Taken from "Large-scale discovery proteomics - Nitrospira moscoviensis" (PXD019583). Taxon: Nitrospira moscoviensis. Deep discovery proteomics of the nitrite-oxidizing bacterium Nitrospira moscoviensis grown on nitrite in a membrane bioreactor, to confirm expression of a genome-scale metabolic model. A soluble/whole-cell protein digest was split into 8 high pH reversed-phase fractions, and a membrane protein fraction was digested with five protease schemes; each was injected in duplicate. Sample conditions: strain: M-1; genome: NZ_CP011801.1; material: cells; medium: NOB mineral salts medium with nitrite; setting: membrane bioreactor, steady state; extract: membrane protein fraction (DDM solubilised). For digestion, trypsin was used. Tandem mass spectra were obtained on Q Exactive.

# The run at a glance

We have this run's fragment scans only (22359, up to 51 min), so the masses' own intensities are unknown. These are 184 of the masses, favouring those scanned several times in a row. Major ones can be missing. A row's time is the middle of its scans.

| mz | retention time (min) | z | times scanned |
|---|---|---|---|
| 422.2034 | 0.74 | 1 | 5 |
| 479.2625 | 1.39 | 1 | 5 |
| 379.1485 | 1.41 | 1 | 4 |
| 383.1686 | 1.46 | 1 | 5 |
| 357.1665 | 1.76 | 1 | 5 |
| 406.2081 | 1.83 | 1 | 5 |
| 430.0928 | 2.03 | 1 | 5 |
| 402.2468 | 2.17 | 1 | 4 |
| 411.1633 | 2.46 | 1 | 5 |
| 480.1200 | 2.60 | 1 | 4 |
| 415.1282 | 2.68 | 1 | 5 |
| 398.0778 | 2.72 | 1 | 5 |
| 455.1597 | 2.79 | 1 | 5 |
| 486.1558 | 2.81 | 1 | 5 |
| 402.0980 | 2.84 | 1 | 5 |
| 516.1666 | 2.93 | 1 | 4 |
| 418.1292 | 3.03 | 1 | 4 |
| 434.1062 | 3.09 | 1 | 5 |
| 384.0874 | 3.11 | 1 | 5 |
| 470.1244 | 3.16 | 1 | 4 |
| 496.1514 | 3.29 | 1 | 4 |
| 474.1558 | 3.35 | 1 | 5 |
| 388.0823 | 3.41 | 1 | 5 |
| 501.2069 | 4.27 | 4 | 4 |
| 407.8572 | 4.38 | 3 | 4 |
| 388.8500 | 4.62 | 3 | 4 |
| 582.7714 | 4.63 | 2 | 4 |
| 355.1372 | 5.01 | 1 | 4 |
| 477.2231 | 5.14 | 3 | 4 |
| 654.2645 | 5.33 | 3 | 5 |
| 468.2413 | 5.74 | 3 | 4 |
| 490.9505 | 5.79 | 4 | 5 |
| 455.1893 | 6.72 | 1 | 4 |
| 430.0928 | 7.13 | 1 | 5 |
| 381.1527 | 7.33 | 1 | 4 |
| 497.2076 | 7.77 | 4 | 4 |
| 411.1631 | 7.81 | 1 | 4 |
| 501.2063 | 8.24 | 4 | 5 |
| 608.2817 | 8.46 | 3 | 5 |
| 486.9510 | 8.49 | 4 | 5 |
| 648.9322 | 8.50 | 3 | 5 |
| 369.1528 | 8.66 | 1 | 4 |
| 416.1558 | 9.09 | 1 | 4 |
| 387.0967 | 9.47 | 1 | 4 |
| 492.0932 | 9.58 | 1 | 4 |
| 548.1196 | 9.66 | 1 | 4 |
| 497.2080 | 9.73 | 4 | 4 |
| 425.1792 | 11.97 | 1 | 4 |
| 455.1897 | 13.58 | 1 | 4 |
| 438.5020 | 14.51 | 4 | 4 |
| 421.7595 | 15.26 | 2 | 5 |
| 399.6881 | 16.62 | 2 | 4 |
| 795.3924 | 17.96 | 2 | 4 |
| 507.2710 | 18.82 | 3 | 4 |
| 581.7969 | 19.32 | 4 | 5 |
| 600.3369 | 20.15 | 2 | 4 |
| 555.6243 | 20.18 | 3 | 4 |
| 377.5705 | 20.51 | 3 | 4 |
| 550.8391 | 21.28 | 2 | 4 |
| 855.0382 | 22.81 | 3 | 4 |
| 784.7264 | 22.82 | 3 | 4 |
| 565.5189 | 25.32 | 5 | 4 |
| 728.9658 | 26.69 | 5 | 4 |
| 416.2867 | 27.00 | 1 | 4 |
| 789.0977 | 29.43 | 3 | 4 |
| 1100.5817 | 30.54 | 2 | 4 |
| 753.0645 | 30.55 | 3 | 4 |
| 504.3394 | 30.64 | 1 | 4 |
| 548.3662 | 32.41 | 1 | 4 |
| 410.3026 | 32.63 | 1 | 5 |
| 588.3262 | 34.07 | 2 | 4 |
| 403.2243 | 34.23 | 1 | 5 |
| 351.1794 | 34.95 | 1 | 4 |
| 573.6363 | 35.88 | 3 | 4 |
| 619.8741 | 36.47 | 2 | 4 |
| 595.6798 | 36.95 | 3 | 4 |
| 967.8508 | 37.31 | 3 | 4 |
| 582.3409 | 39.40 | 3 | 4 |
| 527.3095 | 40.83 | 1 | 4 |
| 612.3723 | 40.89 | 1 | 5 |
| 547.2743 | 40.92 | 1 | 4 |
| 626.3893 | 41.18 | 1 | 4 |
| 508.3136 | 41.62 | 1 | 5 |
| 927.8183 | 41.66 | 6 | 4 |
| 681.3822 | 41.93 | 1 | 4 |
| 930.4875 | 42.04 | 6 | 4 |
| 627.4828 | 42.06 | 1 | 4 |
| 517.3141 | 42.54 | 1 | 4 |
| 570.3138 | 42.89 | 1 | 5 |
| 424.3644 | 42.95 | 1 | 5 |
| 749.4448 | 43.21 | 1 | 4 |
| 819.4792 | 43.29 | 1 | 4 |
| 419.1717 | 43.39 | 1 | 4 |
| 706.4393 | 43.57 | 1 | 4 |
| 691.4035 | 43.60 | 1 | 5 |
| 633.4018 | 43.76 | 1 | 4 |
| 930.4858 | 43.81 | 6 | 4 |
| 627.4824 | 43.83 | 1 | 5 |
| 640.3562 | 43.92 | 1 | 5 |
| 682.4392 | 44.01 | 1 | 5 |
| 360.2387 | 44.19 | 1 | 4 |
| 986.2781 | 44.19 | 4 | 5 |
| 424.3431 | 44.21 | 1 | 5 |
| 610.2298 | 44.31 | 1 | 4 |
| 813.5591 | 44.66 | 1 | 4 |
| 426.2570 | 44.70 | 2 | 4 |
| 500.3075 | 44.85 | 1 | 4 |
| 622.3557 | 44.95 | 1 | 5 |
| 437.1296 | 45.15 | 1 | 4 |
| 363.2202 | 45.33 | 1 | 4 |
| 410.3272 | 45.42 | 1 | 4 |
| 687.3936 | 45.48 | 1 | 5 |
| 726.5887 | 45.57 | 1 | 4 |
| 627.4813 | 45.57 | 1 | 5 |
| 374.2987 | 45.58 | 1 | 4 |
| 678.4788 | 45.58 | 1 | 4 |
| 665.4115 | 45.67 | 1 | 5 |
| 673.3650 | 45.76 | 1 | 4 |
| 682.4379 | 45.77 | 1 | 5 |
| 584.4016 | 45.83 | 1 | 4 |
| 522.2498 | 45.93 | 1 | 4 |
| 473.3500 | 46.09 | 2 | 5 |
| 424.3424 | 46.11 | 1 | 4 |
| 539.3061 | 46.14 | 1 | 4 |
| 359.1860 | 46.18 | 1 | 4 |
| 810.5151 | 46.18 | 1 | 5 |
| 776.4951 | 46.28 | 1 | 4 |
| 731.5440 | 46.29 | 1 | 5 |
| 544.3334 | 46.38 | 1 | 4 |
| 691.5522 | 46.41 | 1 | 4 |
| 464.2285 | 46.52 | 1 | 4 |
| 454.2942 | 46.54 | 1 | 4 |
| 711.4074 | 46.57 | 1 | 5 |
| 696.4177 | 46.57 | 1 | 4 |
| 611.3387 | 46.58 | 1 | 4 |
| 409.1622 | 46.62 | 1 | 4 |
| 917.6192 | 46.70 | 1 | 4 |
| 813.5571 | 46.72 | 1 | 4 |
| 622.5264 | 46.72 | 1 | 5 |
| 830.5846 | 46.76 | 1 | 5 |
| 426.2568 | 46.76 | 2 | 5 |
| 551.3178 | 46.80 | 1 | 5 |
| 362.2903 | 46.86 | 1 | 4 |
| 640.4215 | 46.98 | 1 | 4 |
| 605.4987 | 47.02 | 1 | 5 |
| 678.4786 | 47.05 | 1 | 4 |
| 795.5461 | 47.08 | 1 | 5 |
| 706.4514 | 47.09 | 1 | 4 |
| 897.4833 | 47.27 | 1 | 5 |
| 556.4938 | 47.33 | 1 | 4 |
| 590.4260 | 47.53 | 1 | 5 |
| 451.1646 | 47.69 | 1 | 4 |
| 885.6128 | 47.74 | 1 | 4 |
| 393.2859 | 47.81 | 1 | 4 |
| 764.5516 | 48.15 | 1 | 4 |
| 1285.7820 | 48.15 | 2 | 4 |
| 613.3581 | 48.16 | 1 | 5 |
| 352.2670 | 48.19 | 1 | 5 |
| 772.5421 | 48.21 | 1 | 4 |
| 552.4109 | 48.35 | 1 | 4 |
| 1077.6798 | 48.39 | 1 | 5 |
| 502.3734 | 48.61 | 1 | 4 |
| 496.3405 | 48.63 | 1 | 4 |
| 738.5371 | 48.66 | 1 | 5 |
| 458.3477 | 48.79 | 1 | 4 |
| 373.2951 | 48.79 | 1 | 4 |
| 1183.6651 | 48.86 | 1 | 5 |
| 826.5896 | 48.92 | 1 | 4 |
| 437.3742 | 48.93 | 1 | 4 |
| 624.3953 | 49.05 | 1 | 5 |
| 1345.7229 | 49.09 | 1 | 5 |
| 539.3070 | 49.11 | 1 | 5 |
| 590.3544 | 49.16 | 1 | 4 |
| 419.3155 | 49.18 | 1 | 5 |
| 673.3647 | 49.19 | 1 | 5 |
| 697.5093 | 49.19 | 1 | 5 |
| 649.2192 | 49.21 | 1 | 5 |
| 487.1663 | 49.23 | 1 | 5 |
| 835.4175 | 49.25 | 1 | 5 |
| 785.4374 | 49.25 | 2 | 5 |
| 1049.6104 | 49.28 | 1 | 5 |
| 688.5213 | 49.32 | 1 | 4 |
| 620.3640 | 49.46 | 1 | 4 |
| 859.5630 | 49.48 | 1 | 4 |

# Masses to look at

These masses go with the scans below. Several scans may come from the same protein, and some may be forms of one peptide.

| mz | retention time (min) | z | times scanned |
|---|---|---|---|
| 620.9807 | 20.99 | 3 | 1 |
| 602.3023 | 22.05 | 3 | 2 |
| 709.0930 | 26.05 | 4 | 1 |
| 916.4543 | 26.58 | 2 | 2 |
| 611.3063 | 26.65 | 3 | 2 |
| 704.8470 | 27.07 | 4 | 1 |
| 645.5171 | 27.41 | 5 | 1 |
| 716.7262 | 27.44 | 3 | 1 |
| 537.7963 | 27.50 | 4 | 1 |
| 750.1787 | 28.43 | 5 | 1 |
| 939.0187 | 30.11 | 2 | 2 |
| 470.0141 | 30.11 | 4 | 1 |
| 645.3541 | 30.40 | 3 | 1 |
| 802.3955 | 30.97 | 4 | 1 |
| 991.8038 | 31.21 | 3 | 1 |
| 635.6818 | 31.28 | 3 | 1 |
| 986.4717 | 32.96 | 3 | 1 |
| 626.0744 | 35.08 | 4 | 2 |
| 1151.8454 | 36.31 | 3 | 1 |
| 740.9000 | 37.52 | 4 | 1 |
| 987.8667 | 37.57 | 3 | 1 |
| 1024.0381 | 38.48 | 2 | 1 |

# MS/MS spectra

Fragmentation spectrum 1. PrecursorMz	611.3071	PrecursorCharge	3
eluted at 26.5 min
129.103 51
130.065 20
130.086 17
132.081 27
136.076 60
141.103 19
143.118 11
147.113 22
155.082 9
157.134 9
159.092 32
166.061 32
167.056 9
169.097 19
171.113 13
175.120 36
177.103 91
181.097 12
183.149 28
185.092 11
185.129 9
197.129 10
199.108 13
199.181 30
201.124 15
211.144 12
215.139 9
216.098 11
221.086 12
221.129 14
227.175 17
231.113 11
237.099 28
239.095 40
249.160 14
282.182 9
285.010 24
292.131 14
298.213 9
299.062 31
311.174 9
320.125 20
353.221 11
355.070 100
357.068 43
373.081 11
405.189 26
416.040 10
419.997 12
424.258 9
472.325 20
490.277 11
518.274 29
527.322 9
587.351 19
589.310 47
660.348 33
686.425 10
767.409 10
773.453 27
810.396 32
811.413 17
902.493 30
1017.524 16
Peak identities: 129.103 y(1)-H2O, 130.086 y(1)-NH3, 136.076 Imm-Y, 147.113 y(1), 166.061 b(1), 199.108 y(3)²⁺, 237.099 b(2), 282.182 int. PAL, 353.221 int. APAL, 405.189 b(4), 424.258 int. PALAA, 490.277 a(5), 518.274 b(5), 589.310 b(6), 660.348 b(7), 810.396 y(7)
Plausible peptides: {"(+27.99)-HAPALAAFTNPTTNSYK": "90%"}
Source protein: Glutamine synthetase (glnA, A0A0K2G9R8)

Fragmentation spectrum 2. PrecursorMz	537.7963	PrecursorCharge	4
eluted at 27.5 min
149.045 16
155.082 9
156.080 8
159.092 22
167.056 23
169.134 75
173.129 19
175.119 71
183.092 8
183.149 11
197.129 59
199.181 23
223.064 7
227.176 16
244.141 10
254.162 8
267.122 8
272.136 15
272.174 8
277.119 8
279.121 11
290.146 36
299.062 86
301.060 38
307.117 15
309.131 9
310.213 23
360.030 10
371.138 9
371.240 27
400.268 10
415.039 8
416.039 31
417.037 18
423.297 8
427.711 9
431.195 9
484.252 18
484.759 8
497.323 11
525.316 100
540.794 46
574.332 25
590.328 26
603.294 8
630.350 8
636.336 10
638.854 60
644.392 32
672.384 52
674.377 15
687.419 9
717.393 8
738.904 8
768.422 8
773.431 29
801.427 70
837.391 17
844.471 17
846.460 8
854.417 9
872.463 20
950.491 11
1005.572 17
Peak identities: 155.082 int. PG, 169.134 int. PV-CO, 175.119 y(1), 197.129 int. PV, 199.181 int. LL-CO, 227.176 int. LL, 244.141 int. SR, 272.136 y(2)-H2O, 277.119 int. FE, 290.146 y(2), 310.213 int. PVL, 371.240 b(3), 423.297 int. PVLL, 427.711 y(7)²⁺, 431.195 int. PGFE, 484.252 y(8)²⁺, 497.323 a(5), 525.316 b(5), 540.794 y(9)²⁺, 590.328 y(10)²⁺, 638.854 y(11)²⁺, 644.392 a(6), 672.384 b(6), 674.377 y(12)²⁺, 773.431 a(7), 801.427 b(7), 837.391 y(7)-NH3, 844.471 a(8), 854.417 y(7), 872.463 b(8)
Plausible peptides: {"RLTPGFEAPVLLAYSSRN(+0.98)R": "98%"}
Source protein: Glutamine synthetase (glnA, A0A0K2G9R8)

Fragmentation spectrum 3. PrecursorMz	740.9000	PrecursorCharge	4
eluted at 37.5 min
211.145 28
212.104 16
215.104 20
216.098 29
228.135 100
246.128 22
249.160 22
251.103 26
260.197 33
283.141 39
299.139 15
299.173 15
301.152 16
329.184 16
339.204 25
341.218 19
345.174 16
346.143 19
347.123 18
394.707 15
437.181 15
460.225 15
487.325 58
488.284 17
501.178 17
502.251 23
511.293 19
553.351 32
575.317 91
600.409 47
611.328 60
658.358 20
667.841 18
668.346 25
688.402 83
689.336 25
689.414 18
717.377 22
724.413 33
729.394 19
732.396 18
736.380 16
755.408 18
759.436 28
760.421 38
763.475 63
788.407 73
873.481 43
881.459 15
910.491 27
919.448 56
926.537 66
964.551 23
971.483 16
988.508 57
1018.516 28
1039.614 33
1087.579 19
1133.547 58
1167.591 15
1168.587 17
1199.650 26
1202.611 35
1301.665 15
Peak identities: 228.135 int. AGV, 260.197 y(2), 283.141 b(3)-H2O, 301.152 b(3), 329.184 int. SQL, 341.218 int. IGGI, 487.325 y(5), 511.293 b(5), 600.409 y(6), 658.358 b(6), 667.841 b(13)²⁺, 668.346 b(13)²⁺+i, 717.377 b(14)²⁺, 729.394 b(7), 755.408 y(13)-H2O²⁺, 763.475 y(7), 881.459 b(17)²⁺, 926.537 y(8), 1039.614 y(9), 1199.650 y(10)
Plausible peptides: {"DGKPLFAGKEYAGVSQLC(+57.02)LYYIGGILK": "99%"}
Source protein: Glutamine synthetase (glnA, A0A0K2G9R8)

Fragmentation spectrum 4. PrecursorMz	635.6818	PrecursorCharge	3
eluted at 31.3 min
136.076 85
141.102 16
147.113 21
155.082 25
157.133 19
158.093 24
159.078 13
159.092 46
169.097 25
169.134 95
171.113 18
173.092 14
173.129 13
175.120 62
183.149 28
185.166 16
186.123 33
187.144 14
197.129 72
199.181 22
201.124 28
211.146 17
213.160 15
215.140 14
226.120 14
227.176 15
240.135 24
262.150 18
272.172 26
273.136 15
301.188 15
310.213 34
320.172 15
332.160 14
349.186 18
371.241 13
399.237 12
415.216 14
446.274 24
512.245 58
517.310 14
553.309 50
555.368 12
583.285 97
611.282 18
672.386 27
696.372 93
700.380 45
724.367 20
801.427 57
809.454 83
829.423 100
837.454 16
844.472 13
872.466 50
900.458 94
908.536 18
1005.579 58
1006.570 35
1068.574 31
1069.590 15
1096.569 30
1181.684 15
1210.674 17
Peak identities: 136.076 Imm-Y, 141.102 int. AP-CO, 155.082 int. PG, 158.093 y(1)-NH3, 169.097 int. AP, 169.134 int. PV-CO, 175.120 y(1), 185.166 int. VL-CO, 187.144 int. LT-CO, 197.129 int. PV, 199.181 int. LL-CO, 213.160 int. VL, 215.140 int. LT, 227.176 int. LL, 240.135 b(4)-NH3²⁺, 262.150 y(2), 310.213 int. PVL, 332.160 y(3)-NH3, 349.186 y(3), 371.241 a(3), 399.237 b(3), 415.216 b(7)²⁺, 512.245 y(4), 553.309 b(5), 583.285 y(5), 672.386 a(6), 696.372 y(6), 700.380 b(6), 801.427 a(7), 809.454 y(7), 829.423 b(7), 872.466 a(8), 900.458 b(8), 908.536 y(8), 1005.579 y(9), 1096.569 b(10)
Plausible peptides: {"(+27.99)-RLTPGFEAPVLLAYSSR": "85%", "something unlisted": "15%"}
Source protein: Glutamine synthetase (glnA, A0A0K2G9R8)

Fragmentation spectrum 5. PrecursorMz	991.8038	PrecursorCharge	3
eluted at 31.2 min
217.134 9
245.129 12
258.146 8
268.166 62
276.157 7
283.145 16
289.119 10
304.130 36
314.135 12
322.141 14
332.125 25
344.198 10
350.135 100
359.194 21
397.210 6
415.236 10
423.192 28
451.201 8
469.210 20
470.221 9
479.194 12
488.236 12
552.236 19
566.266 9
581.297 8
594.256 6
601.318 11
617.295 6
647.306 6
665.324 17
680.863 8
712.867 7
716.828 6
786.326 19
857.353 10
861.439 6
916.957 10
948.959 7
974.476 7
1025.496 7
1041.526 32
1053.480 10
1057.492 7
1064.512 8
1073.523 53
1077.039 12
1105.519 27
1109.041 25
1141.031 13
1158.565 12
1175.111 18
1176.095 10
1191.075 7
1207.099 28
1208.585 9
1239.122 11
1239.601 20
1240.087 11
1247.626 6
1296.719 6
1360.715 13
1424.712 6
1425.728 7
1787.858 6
Peak identities: 258.146 y(2)-H2O, 268.166 int. PVA, 276.157 y(2), 314.135 int. PTD, 322.141 a(3), 332.125 b(3)-H2O, 344.198 int. FPV, 350.135 b(3), 359.194 y(3)-CH4SO, 415.236 int. FPVA, 423.192 y(3), 479.194 b(4)-H2O, 488.236 y(4)-CH4SO, 552.236 y(4), 566.266 a(5), 581.297 int. PVAPTD, 594.256 b(5), 601.318 y(5)-CH4SO, 647.306 y(5)-H2O, 665.324 y(5), 680.863 y(11)-CH4SO²⁺, 712.867 y(11)²⁺, 861.439 y(7)-CH4SO, 916.957 y(15)-CH4SO²⁺, 948.959 y(15)²⁺, 1073.523 y(18)-CH4SO²⁺, 1105.519 y(18)²⁺, 1109.041 y(19)-CH4SO²⁺, 1141.031 y(19)²⁺, 1207.099 y(21)-CH4SO²⁺, 1239.122 y(21)²⁺, 1247.626 y(10)-CH4SO, 1360.715 y(11)-CH4SO, 1424.712 y(11)
Plausible peptides: {"EGYFPVAPTDTQQDIRTEM(+15.99)ILEM(+15.99)EK": "90%"}
Source protein: Glutamine synthetase (glnA, A0A0K2G9R8)

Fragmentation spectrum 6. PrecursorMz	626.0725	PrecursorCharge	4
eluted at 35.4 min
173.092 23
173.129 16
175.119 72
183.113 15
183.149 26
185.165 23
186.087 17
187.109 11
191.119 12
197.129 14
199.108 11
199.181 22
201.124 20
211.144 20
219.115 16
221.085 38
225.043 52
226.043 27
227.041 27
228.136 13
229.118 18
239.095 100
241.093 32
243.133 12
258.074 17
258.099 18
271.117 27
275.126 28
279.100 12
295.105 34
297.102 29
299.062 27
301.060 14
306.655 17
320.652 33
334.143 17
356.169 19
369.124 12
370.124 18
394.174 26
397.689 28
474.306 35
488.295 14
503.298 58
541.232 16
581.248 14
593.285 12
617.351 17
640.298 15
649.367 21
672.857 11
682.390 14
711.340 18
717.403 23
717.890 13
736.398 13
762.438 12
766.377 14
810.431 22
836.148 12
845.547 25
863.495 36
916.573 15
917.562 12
Peak identities: 175.119 y(1), 271.117 b(4)²⁺, 275.126 b(2), 320.652 b(5)²⁺, 356.169 b(6)²⁺, 394.174 b(3)-H2O, 397.689 b(7)-H2O²⁺, 474.306 y(4), 503.298 y(8)²⁺, 541.232 b(4), 617.351 y(10)²⁺, 640.298 b(5), 672.857 y(11)-H2O²⁺, 711.340 b(6), 717.403 y(12)²⁺, 736.398 y(6)
Plausible peptides: {"HHHEVATAGQAEIDIRFDSLVR": "90%"}
Source protein: Glutamine synthetase (glnA, A0A0K2G9R8)

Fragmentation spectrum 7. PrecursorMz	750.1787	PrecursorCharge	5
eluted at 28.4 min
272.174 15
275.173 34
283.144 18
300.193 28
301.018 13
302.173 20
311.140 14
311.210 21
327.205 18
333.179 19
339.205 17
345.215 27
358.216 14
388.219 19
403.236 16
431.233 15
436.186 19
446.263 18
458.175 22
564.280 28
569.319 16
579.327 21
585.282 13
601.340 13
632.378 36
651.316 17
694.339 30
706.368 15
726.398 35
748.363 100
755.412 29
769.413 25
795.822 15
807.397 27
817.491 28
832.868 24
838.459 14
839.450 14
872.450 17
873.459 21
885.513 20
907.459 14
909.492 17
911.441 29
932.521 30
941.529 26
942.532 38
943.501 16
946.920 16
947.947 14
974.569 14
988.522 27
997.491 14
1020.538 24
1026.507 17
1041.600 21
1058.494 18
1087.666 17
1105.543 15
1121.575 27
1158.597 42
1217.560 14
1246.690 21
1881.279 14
Peak identities: 275.173 y(3), 302.173 b(3), 431.233 b(4)-H2O, 632.378 y(6), 817.491 y(8), 932.521 y(9), 1246.690 y(11)
Plausible peptides: {"TVTFM(+15.99)PKPIFGDN(+0.98)GSGMHTHQSIWKDGKPLFAGK": "35%", "TVTFMPKPIFGDNGSGM(+15.99)HTHQSIWKDGKPLFAGK with an M+1 precursor": "15%", "TVTFM(+15.99)PKPIFGDNGSGMHTHQSIWKDGKPLFAGK with an M+1 precursor": "10%", "something unlisted": "40%"}
Source protein: Glutamine synthetase (glnA, A0A0K2G9R8), if the peptide is right

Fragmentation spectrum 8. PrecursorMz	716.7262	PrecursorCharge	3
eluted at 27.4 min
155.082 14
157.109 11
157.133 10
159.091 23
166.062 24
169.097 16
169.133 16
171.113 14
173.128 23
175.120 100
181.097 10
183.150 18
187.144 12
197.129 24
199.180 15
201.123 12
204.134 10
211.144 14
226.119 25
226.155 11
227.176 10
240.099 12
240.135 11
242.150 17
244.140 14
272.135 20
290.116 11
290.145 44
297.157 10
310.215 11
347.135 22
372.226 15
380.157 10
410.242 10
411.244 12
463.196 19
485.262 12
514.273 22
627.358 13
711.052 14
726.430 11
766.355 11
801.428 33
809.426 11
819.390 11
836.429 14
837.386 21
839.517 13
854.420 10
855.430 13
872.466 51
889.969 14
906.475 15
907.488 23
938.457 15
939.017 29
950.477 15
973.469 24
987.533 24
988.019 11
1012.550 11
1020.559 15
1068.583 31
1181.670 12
Peak identities: 157.109 y(1)-H2O, 175.120 y(1), 272.135 y(2)-H2O, 290.145 y(2), 310.215 int. PVL, 485.262 b(9)²⁺, 711.052 p-NH3³⁺, 766.355 y(6)-NH3, 801.428 b(7), 837.386 y(7)-NH3, 854.420 y(7), 855.430 b(8)-NH3, 872.466 b(8), 950.477 y(8)-NH3, 987.533 b(18)²⁺, 988.019 y(18)-NH3²⁺, 1068.583 b(10), 1181.670 b(11)
Plausible peptides: {"RLTPGFEAPVLLAYSSRN(+0.98)R": "40%", "something unlisted": "60%"}
Source protein: Glutamine synthetase (glnA, A0A0K2G9R8), if the peptide is right

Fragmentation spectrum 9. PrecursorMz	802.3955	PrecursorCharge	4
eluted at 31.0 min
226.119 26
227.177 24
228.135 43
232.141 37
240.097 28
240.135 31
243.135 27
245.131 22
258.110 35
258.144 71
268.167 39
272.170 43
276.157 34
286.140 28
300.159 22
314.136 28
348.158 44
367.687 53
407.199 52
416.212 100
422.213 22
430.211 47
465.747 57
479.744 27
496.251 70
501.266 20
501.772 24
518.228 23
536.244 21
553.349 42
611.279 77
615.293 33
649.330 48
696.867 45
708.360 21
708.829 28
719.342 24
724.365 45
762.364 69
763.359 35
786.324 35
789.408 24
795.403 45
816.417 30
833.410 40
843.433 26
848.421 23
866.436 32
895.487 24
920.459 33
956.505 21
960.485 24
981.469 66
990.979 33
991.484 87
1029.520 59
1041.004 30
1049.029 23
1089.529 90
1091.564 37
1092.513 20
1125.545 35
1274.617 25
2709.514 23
Peak identities: 258.144 y(2)-H2O, 268.167 int. PVA, 276.157 y(2), 314.136 int. PTD, 407.199 y(3), 430.211 b(7)²⁺, 479.744 b(8)²⁺, 518.228 y(4)-H2O, 536.244 y(4), 615.293 b(5), 649.330 y(5), 696.867 y(11)²⁺, 762.364 b(6), 981.469 y(16)-H2O²⁺, 1029.520 b(9), 1041.004 y(17)²⁺, 1089.529 y(18)²⁺
Plausible peptides: {"HKEGYFPVAPTDTQQDIRTEMILEMEK": "90%"}
Source protein: Glutamine synthetase (glnA, A0A0K2G9R8)

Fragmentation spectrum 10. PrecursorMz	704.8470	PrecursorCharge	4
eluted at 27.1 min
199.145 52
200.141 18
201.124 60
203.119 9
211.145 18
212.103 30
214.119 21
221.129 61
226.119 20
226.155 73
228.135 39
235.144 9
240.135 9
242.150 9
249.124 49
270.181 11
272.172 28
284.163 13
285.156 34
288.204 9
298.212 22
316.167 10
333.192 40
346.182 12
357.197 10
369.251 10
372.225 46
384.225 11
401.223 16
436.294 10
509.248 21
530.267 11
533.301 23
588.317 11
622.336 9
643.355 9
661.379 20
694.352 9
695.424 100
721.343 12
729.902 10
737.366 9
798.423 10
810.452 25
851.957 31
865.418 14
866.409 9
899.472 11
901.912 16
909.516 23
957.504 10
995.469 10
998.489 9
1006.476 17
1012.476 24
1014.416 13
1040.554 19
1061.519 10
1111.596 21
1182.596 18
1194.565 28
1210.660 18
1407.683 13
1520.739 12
Peak identities: 201.124 b(2), 284.163 b(3)-H2O, 316.167 y(2)-NH3, 333.192 y(2), 346.182 y(8)³⁺, 533.301 y(4), 643.355 y(5)-H2O, 798.423 y(6), 899.472 y(7), 1006.476 y(18)²⁺, 1061.519 y(19)-H2O²⁺
Plausible peptides: {"TVTFMPKPIFGDNGSGMHTHQSIWK": "90%"}
Source protein: Glutamine synthetase (glnA, A0A0K2G9R8)

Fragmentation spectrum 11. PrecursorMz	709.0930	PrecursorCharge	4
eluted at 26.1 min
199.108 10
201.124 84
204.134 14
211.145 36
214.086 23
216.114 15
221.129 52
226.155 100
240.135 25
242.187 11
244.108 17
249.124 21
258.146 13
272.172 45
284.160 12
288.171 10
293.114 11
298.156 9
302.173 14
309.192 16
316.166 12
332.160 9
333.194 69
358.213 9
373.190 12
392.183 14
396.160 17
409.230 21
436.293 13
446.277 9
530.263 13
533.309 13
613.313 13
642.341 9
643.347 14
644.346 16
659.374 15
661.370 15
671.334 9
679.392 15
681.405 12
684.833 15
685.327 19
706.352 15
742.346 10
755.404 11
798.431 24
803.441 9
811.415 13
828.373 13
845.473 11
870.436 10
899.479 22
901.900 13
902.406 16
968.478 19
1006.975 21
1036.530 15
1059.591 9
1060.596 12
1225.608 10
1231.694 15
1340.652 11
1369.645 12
Relative to scan 10, the neutral mass is about 16.98 Da heavier. Recurring here: scan 10's b(2), y(2), y(4), y(6) and y(7).
Peak identities: 201.124 b(2), 284.160 b(3)-H2O, 302.173 b(3), 316.166 y(2)-NH3, 333.194 y(2), 358.213 int. PIF, 373.190 int. M(+15.99)PK, 396.160 int. TFM(+15.99), 436.293 int. PKPI, 446.277 y(3), 530.263 int. PIFGD, 533.309 y(4), 644.346 y(5)-NH3, 661.370 y(5), 684.833 y(12)²⁺, 742.346 y(13)²⁺, 798.431 y(6), 828.373 y(15)²⁺, 899.479 y(7), 901.900 y(16)²⁺, 902.406 y(16)²⁺+i, 1006.975 y(18)²⁺, 1036.530 y(8)
Plausible peptides: {"TVTFM(+15.99)PKPIFGDN(+0.98)GSGMHTHQSIWK": "85%", "something unlisted": "15%"}
Source protein: Glutamine synthetase (glnA, A0A0K2G9R8)

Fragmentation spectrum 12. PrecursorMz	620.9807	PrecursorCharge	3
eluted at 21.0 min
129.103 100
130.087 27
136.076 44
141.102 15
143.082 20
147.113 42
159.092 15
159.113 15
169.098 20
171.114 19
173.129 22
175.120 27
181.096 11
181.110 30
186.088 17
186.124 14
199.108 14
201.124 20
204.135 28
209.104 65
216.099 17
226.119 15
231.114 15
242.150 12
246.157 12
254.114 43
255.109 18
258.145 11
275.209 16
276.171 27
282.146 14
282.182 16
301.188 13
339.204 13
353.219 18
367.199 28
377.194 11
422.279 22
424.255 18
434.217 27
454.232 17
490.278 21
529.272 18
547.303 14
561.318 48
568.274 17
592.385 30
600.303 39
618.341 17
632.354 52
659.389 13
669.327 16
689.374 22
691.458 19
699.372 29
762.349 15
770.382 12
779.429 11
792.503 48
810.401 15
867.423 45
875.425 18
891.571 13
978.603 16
Peak identities: none
Plausible peptides: unidentified

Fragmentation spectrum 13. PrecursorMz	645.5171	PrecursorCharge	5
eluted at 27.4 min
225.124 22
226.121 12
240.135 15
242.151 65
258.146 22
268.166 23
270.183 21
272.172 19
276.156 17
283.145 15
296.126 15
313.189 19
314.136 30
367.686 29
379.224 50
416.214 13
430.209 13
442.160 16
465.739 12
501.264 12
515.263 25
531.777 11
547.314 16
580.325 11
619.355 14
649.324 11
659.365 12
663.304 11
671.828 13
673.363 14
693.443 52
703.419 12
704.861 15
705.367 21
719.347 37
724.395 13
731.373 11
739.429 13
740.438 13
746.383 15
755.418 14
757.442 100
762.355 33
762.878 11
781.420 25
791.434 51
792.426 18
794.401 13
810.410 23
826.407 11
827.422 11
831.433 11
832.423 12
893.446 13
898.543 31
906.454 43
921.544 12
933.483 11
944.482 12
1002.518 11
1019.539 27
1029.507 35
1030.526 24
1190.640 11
Peak identities: 258.146 y(2)-H2O, 276.156 y(2), 430.209 b(7)²⁺, 515.263 b(9)²⁺, 649.324 y(5), 671.828 b(12)²⁺, 704.861 y(11)²⁺, 705.367 y(11)²⁺+i, 762.355 b(6), 826.407 y(13)²⁺, 1029.507 b(9)
Plausible peptides: {"HKEGYFPVAPTDTQQDIRTEM(+15.99)ILEMEK with an M+1 precursor": "85%", "something unlisted": "15%"}
Source protein: Glutamine synthetase (glnA, A0A0K2G9R8)

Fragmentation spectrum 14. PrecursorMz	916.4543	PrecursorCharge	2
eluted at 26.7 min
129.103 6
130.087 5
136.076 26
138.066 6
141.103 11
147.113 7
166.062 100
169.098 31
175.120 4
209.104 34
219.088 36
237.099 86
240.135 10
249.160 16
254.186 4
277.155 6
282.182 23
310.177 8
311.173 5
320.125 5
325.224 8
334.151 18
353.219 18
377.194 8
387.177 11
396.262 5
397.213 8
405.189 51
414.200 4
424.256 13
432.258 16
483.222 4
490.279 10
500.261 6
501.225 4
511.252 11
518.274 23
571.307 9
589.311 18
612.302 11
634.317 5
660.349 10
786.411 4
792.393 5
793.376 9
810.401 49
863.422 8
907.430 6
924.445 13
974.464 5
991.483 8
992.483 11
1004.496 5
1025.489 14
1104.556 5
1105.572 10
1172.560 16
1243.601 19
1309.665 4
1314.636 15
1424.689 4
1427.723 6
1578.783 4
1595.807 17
The same neutral mass as scan 1, in a different charge state and at about the same time. Recurring here: that scan's b(1), b(2), b(4), b(5), b(6), b(7), y(1) and y(7).
Peak identities: 129.103 y(1)-H2O, 130.087 y(1)-NH3, 136.076 Imm-Y, 138.066 a(1), 141.103 int. AP-CO, 147.113 y(1), 166.062 b(1), 169.098 int. AP, 209.104 a(2), 219.088 b(2)-H2O, 237.099 b(2), 240.135 int. APA, 282.182 int. PAL, 310.177 y(2), 334.151 b(3), 353.219 int. APAL, 377.194 a(4), 387.177 b(4)-H2O, 397.213 y(3), 405.189 b(4), 414.200 int. TNPT, 424.256 int. PALAA, 490.279 a(5), 500.261 b(5)-H2O, 511.252 y(4), 518.274 b(5), 589.311 b(6), 612.302 y(5), 660.349 b(7), 792.393 y(7)-H2O, 793.376 y(7)-NH3, 810.401 y(7), 924.445 y(8), 1004.496 b(10)-H2O, 1025.489 y(9), 1172.560 y(10), 1243.601 y(11), 1314.636 y(12), 1427.723 y(13), 1578.783 y(15)-NH3, 1595.807 y(15)
Plausible peptides: {"(+27.99)-HAPALAAFTNPTTNSYK": "90%"}
Source protein: Glutamine synthetase (glnA, A0A0K2G9R8)

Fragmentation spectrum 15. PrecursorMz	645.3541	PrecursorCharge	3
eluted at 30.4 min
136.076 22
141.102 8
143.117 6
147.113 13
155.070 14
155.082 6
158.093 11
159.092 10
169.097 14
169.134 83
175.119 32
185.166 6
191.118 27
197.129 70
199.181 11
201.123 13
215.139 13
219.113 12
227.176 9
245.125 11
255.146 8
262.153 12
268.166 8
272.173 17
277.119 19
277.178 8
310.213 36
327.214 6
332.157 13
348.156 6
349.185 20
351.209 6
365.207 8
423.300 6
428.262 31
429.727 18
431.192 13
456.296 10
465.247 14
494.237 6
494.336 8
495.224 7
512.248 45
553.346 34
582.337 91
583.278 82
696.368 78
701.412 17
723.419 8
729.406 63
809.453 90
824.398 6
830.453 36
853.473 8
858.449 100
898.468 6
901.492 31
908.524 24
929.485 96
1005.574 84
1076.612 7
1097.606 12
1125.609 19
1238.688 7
Compared with scan 4, this peptide measures about 29.02 Da heavier. Recurring here: scan 4's y(1), y(2), y(3), y(4), y(6), y(7), y(8) and y(9). Moved by the same mass, divided by the ion's charge: that scan's b(3) to 428.262, b(5) to 582.337, b(6) to 729.406, b(7) to 858.449, b(7)²⁺ to 429.727.
Peak identities: 136.076 Imm-Y, 141.102 int. AP-CO, 155.082 int. PG, 158.093 y(1)-NH3, 169.097 int. AP, 169.134 int. PV-CO, 175.119 y(1), 197.129 int. PV, 199.181 int. LL-CO, 215.139 int. LT, 227.176 int. LL, 245.125 y(2)-NH3, 262.153 y(2), 268.166 int. APV, 277.119 int. FE, 310.213 int. PVL, 327.214 b(2), 332.157 y(3)-NH3, 348.156 int. FEA, 349.185 y(3), 365.207 b(6)²⁺, 423.300 int. PVLL, 428.262 b(3), 429.727 b(7)²⁺, 431.192 int. PGFE, 465.247 b(8)²⁺, 494.237 y(4)-H2O, 494.336 int. PVLLA, 495.224 y(4)-NH3, 512.248 y(4), 582.337 b(5), 696.368 y(6), 701.412 a(6), 729.406 b(6), 809.453 y(7), 830.453 a(7), 858.449 b(7), 901.492 a(8), 908.524 y(8), 929.485 b(8), 1005.574 y(9), 1076.612 y(10), 1097.606 a(10), 1125.609 b(10), 1238.688 b(11)
Plausible peptides: {"(+57.02)-RLTPGFEAPVLLAYSSR": "75%", "something unlisted": "25%"}
Source protein: Glutamine synthetase (glnA, A0A0K2G9R8), if the peptide is right

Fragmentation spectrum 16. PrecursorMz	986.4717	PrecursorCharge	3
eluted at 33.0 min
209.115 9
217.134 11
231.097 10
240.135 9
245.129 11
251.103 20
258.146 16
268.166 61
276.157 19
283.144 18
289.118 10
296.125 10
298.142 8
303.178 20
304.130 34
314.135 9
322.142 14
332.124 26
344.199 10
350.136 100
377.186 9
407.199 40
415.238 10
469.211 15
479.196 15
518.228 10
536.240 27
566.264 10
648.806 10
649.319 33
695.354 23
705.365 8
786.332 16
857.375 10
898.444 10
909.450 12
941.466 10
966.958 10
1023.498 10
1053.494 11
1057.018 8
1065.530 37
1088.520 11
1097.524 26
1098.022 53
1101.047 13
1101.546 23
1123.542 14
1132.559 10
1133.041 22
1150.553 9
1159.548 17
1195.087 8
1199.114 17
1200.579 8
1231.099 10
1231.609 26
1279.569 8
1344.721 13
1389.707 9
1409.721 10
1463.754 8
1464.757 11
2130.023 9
Compared with scan 5, this peptide measures about 16.00 Da lighter. The peaks in common include that scan's b(3) and y(2). Shifted by that mass, divided by the ion's charge: scan 5's y(3) to 407.199, y(4) to 536.240, y(5) to 649.319, y(18)²⁺ to 1097.524, y(19)²⁺ to 1133.041.
Peak identities: 258.146 y(2)-H2O, 268.166 int. PVA, 276.157 y(2), 296.125 int. PTD-H2O, 314.135 int. PTD, 322.142 a(3), 332.124 b(3)-H2O, 344.199 int. FPV, 350.136 b(3), 407.199 y(3), 415.238 int. FPVA, 479.196 b(4)-H2O, 518.228 y(4)-H2O, 536.240 y(4), 649.319 y(5), 909.450 y(7), 1065.530 y(18)-CH4SO²⁺, 1088.520 y(18)-H2O²⁺, 1097.524 y(18)²⁺, 1098.022 y(18)²⁺+i, 1101.047 y(19)-CH4SO²⁺, 1101.546 y(19)-CH4SO²⁺+i, 1133.041 y(19)²⁺, 1231.099 y(21)²⁺, 1231.609 y(21)²⁺+i, 1344.721 y(11)-CH4SO
Plausible peptides: {"EGYFPVAPTDTQQDIRTEM(+15.99)ILEMEK": "90%"}
Source protein: Glutamine synthetase (glnA, A0A0K2G9R8)

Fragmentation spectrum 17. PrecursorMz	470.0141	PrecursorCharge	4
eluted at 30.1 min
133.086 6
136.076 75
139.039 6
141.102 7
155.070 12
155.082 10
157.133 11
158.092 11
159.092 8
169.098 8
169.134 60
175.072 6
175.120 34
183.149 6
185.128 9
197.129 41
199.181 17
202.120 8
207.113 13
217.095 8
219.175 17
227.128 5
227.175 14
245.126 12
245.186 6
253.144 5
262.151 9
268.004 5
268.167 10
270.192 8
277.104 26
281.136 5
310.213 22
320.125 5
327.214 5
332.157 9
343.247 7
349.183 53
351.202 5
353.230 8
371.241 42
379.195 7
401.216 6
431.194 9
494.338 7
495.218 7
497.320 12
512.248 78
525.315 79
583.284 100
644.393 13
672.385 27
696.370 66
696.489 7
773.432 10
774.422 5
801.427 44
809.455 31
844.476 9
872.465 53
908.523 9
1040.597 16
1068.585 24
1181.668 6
Compared with scan 4, this peptide measures about 28.00 Da lighter. Shared peaks include that scan's y(1), y(2), y(3), y(4), y(5), y(6), y(7) and y(8). Moved by the same mass, divided by the ion's charge: scan 4's b(3) to 371.241, b(5) to 525.315, b(6) to 672.385, b(7) to 801.427, b(7)²⁺ to 401.216.
Peak identities: 136.076 Imm-Y, 141.102 int. AP-CO, 155.082 int. PG, 157.133 int. LA-CO, 158.092 y(1)-NH3, 169.098 int. AP, 169.134 int. PV-CO, 175.072 int. SS, 175.120 y(1), 185.128 int. LA, 197.129 int. PV, 199.181 int. LL-CO, 227.175 int. LL, 245.126 y(2)-NH3, 262.151 y(2), 268.167 int. APV, 270.192 b(2), 310.213 int. PVL, 332.157 y(3)-NH3, 343.247 a(3), 349.183 y(3), 353.230 b(3)-H2O, 371.241 b(3), 401.216 b(7)²⁺, 431.194 int. PGFE, 494.338 int. PVLLA, 495.218 y(4)-NH3, 497.320 a(5), 512.248 y(4), 525.315 b(5), 583.284 y(5), 644.393 a(6), 672.385 b(6), 696.370 y(6), 773.432 a(7), 801.427 b(7), 809.455 y(7), 872.465 b(8), 908.523 y(8), 1040.597 a(10), 1068.585 b(10), 1181.668 b(11)
Plausible peptides: {"RLTPGFEAPVLLAYSSR": "99%"}
Source protein: Glutamine synthetase (glnA, A0A0K2G9R8)

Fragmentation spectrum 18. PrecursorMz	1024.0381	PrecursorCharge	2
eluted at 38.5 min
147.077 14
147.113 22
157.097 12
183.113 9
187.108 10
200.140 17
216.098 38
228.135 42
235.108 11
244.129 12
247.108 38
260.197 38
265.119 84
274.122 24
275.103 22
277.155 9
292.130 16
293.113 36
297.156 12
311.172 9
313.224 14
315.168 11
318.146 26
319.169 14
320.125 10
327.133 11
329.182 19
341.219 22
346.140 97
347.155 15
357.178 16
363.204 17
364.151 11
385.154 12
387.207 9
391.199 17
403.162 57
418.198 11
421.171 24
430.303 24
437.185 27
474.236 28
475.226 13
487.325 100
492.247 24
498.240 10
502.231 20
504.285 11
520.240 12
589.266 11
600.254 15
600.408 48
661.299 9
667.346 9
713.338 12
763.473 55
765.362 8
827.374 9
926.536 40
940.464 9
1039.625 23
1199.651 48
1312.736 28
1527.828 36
Compared with scan 3, the neutral mass is about 913.51 Da lighter. Shared peaks include that scan's y(2), y(5), y(6), y(7), y(8), y(9) and y(10).
Peak identities: 147.113 y(1), 157.097 int. GV, 187.108 int. VS, 216.098 int. SQ, 228.135 int. AGV, 235.108 int. YA, 244.129 int. GVS, 260.197 y(2), 265.119 a(2), 274.122 int. LC(+57.02), 275.103 b(2)-H2O, 277.155 int. LY, 292.130 int. YAG, 293.113 b(2), 297.156 int. VSQ-H2O, 311.172 int. SQL-H2O, 315.168 int. VSQ, 327.133 int. YY, 329.182 int. SQL, 341.219 int. IGGI, 346.140 b(3)-H2O, 364.151 b(3), 387.207 int. LC(+57.02)L, 391.199 int. YAGV, 403.162 b(4)-H2O, 421.171 b(4), 430.303 y(4), 437.185 int. C(+57.02)LY, 487.325 y(5), 492.247 a(5), 502.231 b(5)-H2O, 520.240 b(5), 589.266 b(6)-H2O, 600.254 int. C(+57.02)LYY, 600.408 y(6), 763.473 y(7), 926.536 y(8), 1039.625 y(9), 1199.651 y(10), 1312.736 y(11), 1527.828 y(13)
Plausible peptides: {"EYAGVSQLC(+57.02)LYYIGGILK": "99%"}
Source protein: Glutamine synthetase (glnA, A0A0K2G9R8)

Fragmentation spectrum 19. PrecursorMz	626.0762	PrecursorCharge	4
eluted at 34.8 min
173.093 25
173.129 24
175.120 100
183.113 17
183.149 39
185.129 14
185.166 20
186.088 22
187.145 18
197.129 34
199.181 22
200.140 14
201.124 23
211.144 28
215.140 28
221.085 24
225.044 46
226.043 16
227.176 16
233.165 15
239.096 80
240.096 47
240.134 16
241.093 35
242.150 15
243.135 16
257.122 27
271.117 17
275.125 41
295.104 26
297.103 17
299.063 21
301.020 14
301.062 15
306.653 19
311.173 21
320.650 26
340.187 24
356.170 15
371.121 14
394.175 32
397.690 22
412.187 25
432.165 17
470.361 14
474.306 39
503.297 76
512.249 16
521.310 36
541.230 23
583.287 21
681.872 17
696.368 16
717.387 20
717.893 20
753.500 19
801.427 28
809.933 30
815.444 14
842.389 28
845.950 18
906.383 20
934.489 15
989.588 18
Same precursor as scan 6. The peaks in common include scan 6's b(4), b(4)²⁺, b(5)²⁺, b(6)²⁺, y(1), y(4), y(8)²⁺ and y(12)²⁺.
Peak identities: 175.120 y(1), 271.117 b(4)²⁺, 275.125 b(2), 320.650 b(5)²⁺, 356.170 b(6)²⁺, 394.175 b(3)-H2O, 397.690 b(7)-H2O²⁺, 412.187 b(3), 474.306 y(4), 503.297 y(8)²⁺, 541.230 b(4), 681.872 y(11)²⁺, 717.387 y(12)²⁺, 717.893 y(12)²⁺+i, 801.427 y(14)-NH3²⁺, 809.933 y(14)²⁺
Plausible peptides: {"HHHEVATAGQAEIDIRFDSLVR": "99%"}
Source protein: Glutamine synthetase (glnA, A0A0K2G9R8)

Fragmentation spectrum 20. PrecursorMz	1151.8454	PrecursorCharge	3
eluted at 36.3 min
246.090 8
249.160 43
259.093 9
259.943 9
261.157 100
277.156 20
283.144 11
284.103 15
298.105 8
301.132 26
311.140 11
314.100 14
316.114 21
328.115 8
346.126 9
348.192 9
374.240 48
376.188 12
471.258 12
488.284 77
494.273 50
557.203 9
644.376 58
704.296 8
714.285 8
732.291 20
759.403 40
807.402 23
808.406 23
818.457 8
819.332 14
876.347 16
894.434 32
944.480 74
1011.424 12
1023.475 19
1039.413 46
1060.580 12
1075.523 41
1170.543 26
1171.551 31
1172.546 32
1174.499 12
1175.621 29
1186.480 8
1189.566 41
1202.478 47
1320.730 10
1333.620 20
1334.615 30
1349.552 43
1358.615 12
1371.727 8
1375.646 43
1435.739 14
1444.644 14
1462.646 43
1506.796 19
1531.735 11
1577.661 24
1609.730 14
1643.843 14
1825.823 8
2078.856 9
Peak identities: 246.090 int. NM, 259.093 int. EE, 261.157 y(3), 283.144 int. YF-CO, 298.105 int. EEG-H2O, 301.132 int. WN, 311.140 int. YF, 316.114 int. EEG, 328.115 int. SEE-H2O, 346.126 int. SEE, 374.240 y(4), 376.188 int. FID, 471.258 y(5)-NH3, 488.284 y(5), 644.376 y(7), 714.285 b(6)-H2O, 732.291 b(6), 759.403 y(8), 819.332 b(7), 876.347 b(8), 944.480 y(10), 1011.424 a(9), 1039.413 b(9), 1075.523 y(11), 1171.551 y(12)-H2O, 1172.546 y(12)-NH3, 1189.566 y(12), 1202.478 b(10), 1349.552 b(11), 1358.615 y(13)-NH3, 1375.646 y(13), 1462.646 b(12), 1531.735 y(15), 1577.661 b(13), 2078.856 b(18)
Plausible peptides: {"YDQTSHSGYYFIDSEEGVWNMGQDGVNLGGK": "99%"}
Source protein: Glutamine synthetase (glnA, A0A0K2G9R8)

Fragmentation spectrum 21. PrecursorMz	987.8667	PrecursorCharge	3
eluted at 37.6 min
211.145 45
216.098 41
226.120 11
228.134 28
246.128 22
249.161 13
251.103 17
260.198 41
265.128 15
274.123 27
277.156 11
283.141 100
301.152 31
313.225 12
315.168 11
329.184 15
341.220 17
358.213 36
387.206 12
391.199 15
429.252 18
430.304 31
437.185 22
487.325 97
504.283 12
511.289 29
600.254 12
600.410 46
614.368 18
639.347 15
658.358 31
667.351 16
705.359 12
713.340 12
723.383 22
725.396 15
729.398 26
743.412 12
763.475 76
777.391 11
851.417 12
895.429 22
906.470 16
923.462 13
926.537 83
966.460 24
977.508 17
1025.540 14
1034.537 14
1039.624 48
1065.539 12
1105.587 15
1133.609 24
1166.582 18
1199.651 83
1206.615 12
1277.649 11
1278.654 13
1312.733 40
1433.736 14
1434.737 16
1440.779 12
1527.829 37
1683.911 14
Peak identities: 211.145 int. PL, 216.098 int. SQ, 228.134 int. AGV, 246.128 int. LC(+57.02)-CO, 249.161 int. LY-CO, 260.198 y(2), 274.123 int. LC(+57.02), 277.156 int. LY, 283.141 b(3)-H2O, 301.152 b(3), 315.168 int. GKE, 329.184 int. SQL, 341.220 int. IGGI, 358.213 int. PLF, 387.206 int. LC(+57.02)L, 391.199 int. YAGV, 429.252 int. PLFA, 430.304 y(4), 437.185 int. C(+57.02)LY, 487.325 y(5), 511.289 b(5), 600.254 int. C(+57.02)LYY, 600.410 y(6), 614.368 int. PLFAGK, 658.358 b(6), 729.398 b(7), 763.475 y(7), 926.537 y(8), 1025.540 b(10)-H2O, 1039.624 y(9), 1199.651 y(10), 1206.615 b(11), 1277.649 b(12), 1278.654 b(12)+i, 1312.733 y(11), 1433.736 b(14), 1434.737 b(14)+i, 1440.779 y(12), 1527.829 y(13), 1683.911 y(15)
Plausible peptides: {"DGKPLFAGKEYAGVSQLC(+57.02)LYYIGGILK with an M+1 precursor": "99%"}
Source protein: Glutamine synthetase (glnA, A0A0K2G9R8)

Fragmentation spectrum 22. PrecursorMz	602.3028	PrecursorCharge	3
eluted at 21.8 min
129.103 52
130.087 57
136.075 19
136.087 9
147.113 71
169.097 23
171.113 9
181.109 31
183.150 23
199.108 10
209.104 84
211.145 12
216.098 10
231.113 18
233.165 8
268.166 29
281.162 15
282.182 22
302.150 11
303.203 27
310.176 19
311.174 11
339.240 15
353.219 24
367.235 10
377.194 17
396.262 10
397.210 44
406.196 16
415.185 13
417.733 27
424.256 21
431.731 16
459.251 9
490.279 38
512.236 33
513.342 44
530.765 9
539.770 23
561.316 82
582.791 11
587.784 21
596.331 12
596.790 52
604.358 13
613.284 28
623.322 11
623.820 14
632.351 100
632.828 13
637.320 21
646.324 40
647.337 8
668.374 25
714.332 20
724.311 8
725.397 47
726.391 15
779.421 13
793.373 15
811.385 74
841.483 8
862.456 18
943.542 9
Against scan 14, this peptide measures about 27.01 Da lighter. Recurring here: scan 14's y(1), y(2) and y(3).
Peak identities: 129.103 y(1)-H2O, 130.087 y(1)-NH3, 136.075 Imm-Y, 147.113 y(1), 169.097 int. AP, 181.109 a(2), 199.108 y(3)²⁺, 209.104 b(2), 216.098 int. TN, 281.162 b(6)²⁺, 282.182 int. PAL, 310.176 y(2), 353.219 int. APAL, 377.194 b(4), 397.210 y(3), 406.196 y(7)²⁺, 415.185 int. PTTN(+0.98), 424.256 int. PALAA, 431.731 b(9)-H2O²⁺, 490.279 b(5), 512.236 y(4), 561.316 b(6), 604.358 a(7), 613.284 y(5), 632.351 b(7), 647.337 b(13)²⁺, 714.332 y(6), 779.421 b(8), 793.373 y(7)-H2O, 811.385 y(7), 862.456 b(9)-H2O
Plausible peptides: {"HAPALAAFTNPTTN(+0.98)SYK": "99%"}
Source protein: Glutamine synthetase (glnA, A0A0K2G9R8)

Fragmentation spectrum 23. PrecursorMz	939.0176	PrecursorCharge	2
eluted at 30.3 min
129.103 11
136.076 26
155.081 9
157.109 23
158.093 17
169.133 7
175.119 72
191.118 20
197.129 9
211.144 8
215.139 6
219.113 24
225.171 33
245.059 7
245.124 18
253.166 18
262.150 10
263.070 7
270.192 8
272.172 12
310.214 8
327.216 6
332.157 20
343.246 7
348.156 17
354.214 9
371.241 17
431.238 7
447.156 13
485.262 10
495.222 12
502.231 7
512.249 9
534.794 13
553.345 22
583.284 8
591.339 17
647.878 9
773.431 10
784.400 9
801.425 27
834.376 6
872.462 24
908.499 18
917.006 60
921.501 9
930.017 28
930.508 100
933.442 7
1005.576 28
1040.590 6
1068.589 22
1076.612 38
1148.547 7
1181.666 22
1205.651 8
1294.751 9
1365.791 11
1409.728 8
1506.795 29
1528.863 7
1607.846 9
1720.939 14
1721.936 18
Same neutral mass as scan 17, at another charge and at about the same time. Shared peaks include that scan's b(7), b(8), b(10), b(11), y(1), y(2), y(4) and y(5).
Peak identities: 136.076 Imm-Y, 155.081 int. PG, 157.109 y(1)-H2O, 158.093 y(1)-NH3, 169.133 int. PV-CO, 175.119 y(1), 197.129 int. PV, 215.139 int. LT, 245.124 y(2)-NH3, 253.166 b(2)-NH3, 262.150 y(2), 270.192 b(2), 310.214 int. PVL, 332.157 y(3)-NH3, 343.246 a(3), 348.156 int. FEA, 354.214 b(3)-NH3, 371.241 b(3), 485.262 b(9)²⁺, 495.222 y(4)-NH3, 502.231 int. PGFEA, 512.249 y(4), 534.794 b(10)²⁺, 583.284 y(5), 591.339 b(11)²⁺, 647.878 b(12)²⁺, 773.431 a(7), 784.400 b(7)-NH3, 801.425 b(7), 872.462 b(8), 930.017 p-H2O²⁺, 930.508 p-NH3²⁺, 1005.576 y(9), 1040.590 a(10), 1068.589 b(10), 1076.612 y(10), 1181.666 b(11), 1205.651 y(11), 1294.751 b(12), 1365.791 b(13), 1409.728 y(13), 1506.795 y(14), 1528.863 b(14), 1607.846 y(15), 1720.939 y(16), 1721.936 y(16)+i
Plausible peptides: {"RLTPGFEAPVLLAYSSR": "99%"}
Source protein: Glutamine synthetase (glnA, A0A0K2G9R8)

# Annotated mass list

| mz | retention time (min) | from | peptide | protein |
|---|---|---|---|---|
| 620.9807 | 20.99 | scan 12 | unassigned | - |
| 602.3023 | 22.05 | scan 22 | HAPALAAFTNPTTN(+0.98)SYK | glnA |
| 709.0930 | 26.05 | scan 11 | TVTFM(+15.99)PKPIFGDN(+0.98)GSGMHTHQSIWK | glnA |
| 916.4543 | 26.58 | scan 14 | (+27.99)-HAPALAAFTNPTTNSYK | glnA |
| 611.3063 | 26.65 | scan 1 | (+27.99)-HAPALAAFTNPTTNSYK | glnA |
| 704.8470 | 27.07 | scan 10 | TVTFMPKPIFGDNGSGMHTHQSIWK | glnA |
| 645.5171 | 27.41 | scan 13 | HKEGYFPVAPTDTQQDIRTEM(+15.99)ILEMEK with an M+1 precursor | glnA |
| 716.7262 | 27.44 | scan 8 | RLTPGFEAPVLLAYSSRN(+0.98)R (only a guess) | glnA, if the peptide is right |
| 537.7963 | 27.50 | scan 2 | RLTPGFEAPVLLAYSSRN(+0.98)R | glnA |
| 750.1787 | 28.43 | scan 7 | TVTFM(+15.99)PKPIFGDN(+0.98)GSGMHTHQSIWKDGKPLFAGK (only a guess) | glnA, if the peptide is right |
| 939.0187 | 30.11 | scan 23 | RLTPGFEAPVLLAYSSR | glnA |
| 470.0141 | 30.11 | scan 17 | RLTPGFEAPVLLAYSSR | glnA |
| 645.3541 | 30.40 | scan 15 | (+57.02)-RLTPGFEAPVLLAYSSR (uncertain) | glnA, if the peptide is right |
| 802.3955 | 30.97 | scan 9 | HKEGYFPVAPTDTQQDIRTEMILEMEK | glnA |
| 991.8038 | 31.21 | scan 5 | EGYFPVAPTDTQQDIRTEM(+15.99)ILEM(+15.99)EK | glnA |
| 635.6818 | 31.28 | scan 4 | (+27.99)-RLTPGFEAPVLLAYSSR | glnA |
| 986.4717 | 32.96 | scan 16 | EGYFPVAPTDTQQDIRTEM(+15.99)ILEMEK | glnA |
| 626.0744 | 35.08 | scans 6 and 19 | HHHEVATAGQAEIDIRFDSLVR | glnA |
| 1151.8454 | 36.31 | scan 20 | YDQTSHSGYYFIDSEEGVWNMGQDGVNLGGK | glnA |
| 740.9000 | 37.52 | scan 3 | DGKPLFAGKEYAGVSQLC(+57.02)LYYIGGILK | glnA |
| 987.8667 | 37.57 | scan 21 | DGKPLFAGKEYAGVSQLC(+57.02)LYYIGGILK with an M+1 precursor | glnA |
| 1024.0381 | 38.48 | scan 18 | EYAGVSQLC(+57.02)LYYIGGILK | glnA |

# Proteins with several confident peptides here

- Scans 1, 2, 3, 4, 5, 6, 9, 10, 11, 13, 14, 16, 17, 18, 19, 20, 21, 22 and 23: 10 peptides of Glutamine synthetase (glnA, A0A0K2G9R8). These scans cover residues 141-171, 174-200, 208-229 and 251-338 of its 469 residues. Scans 7, 8 and 15 may belong here too.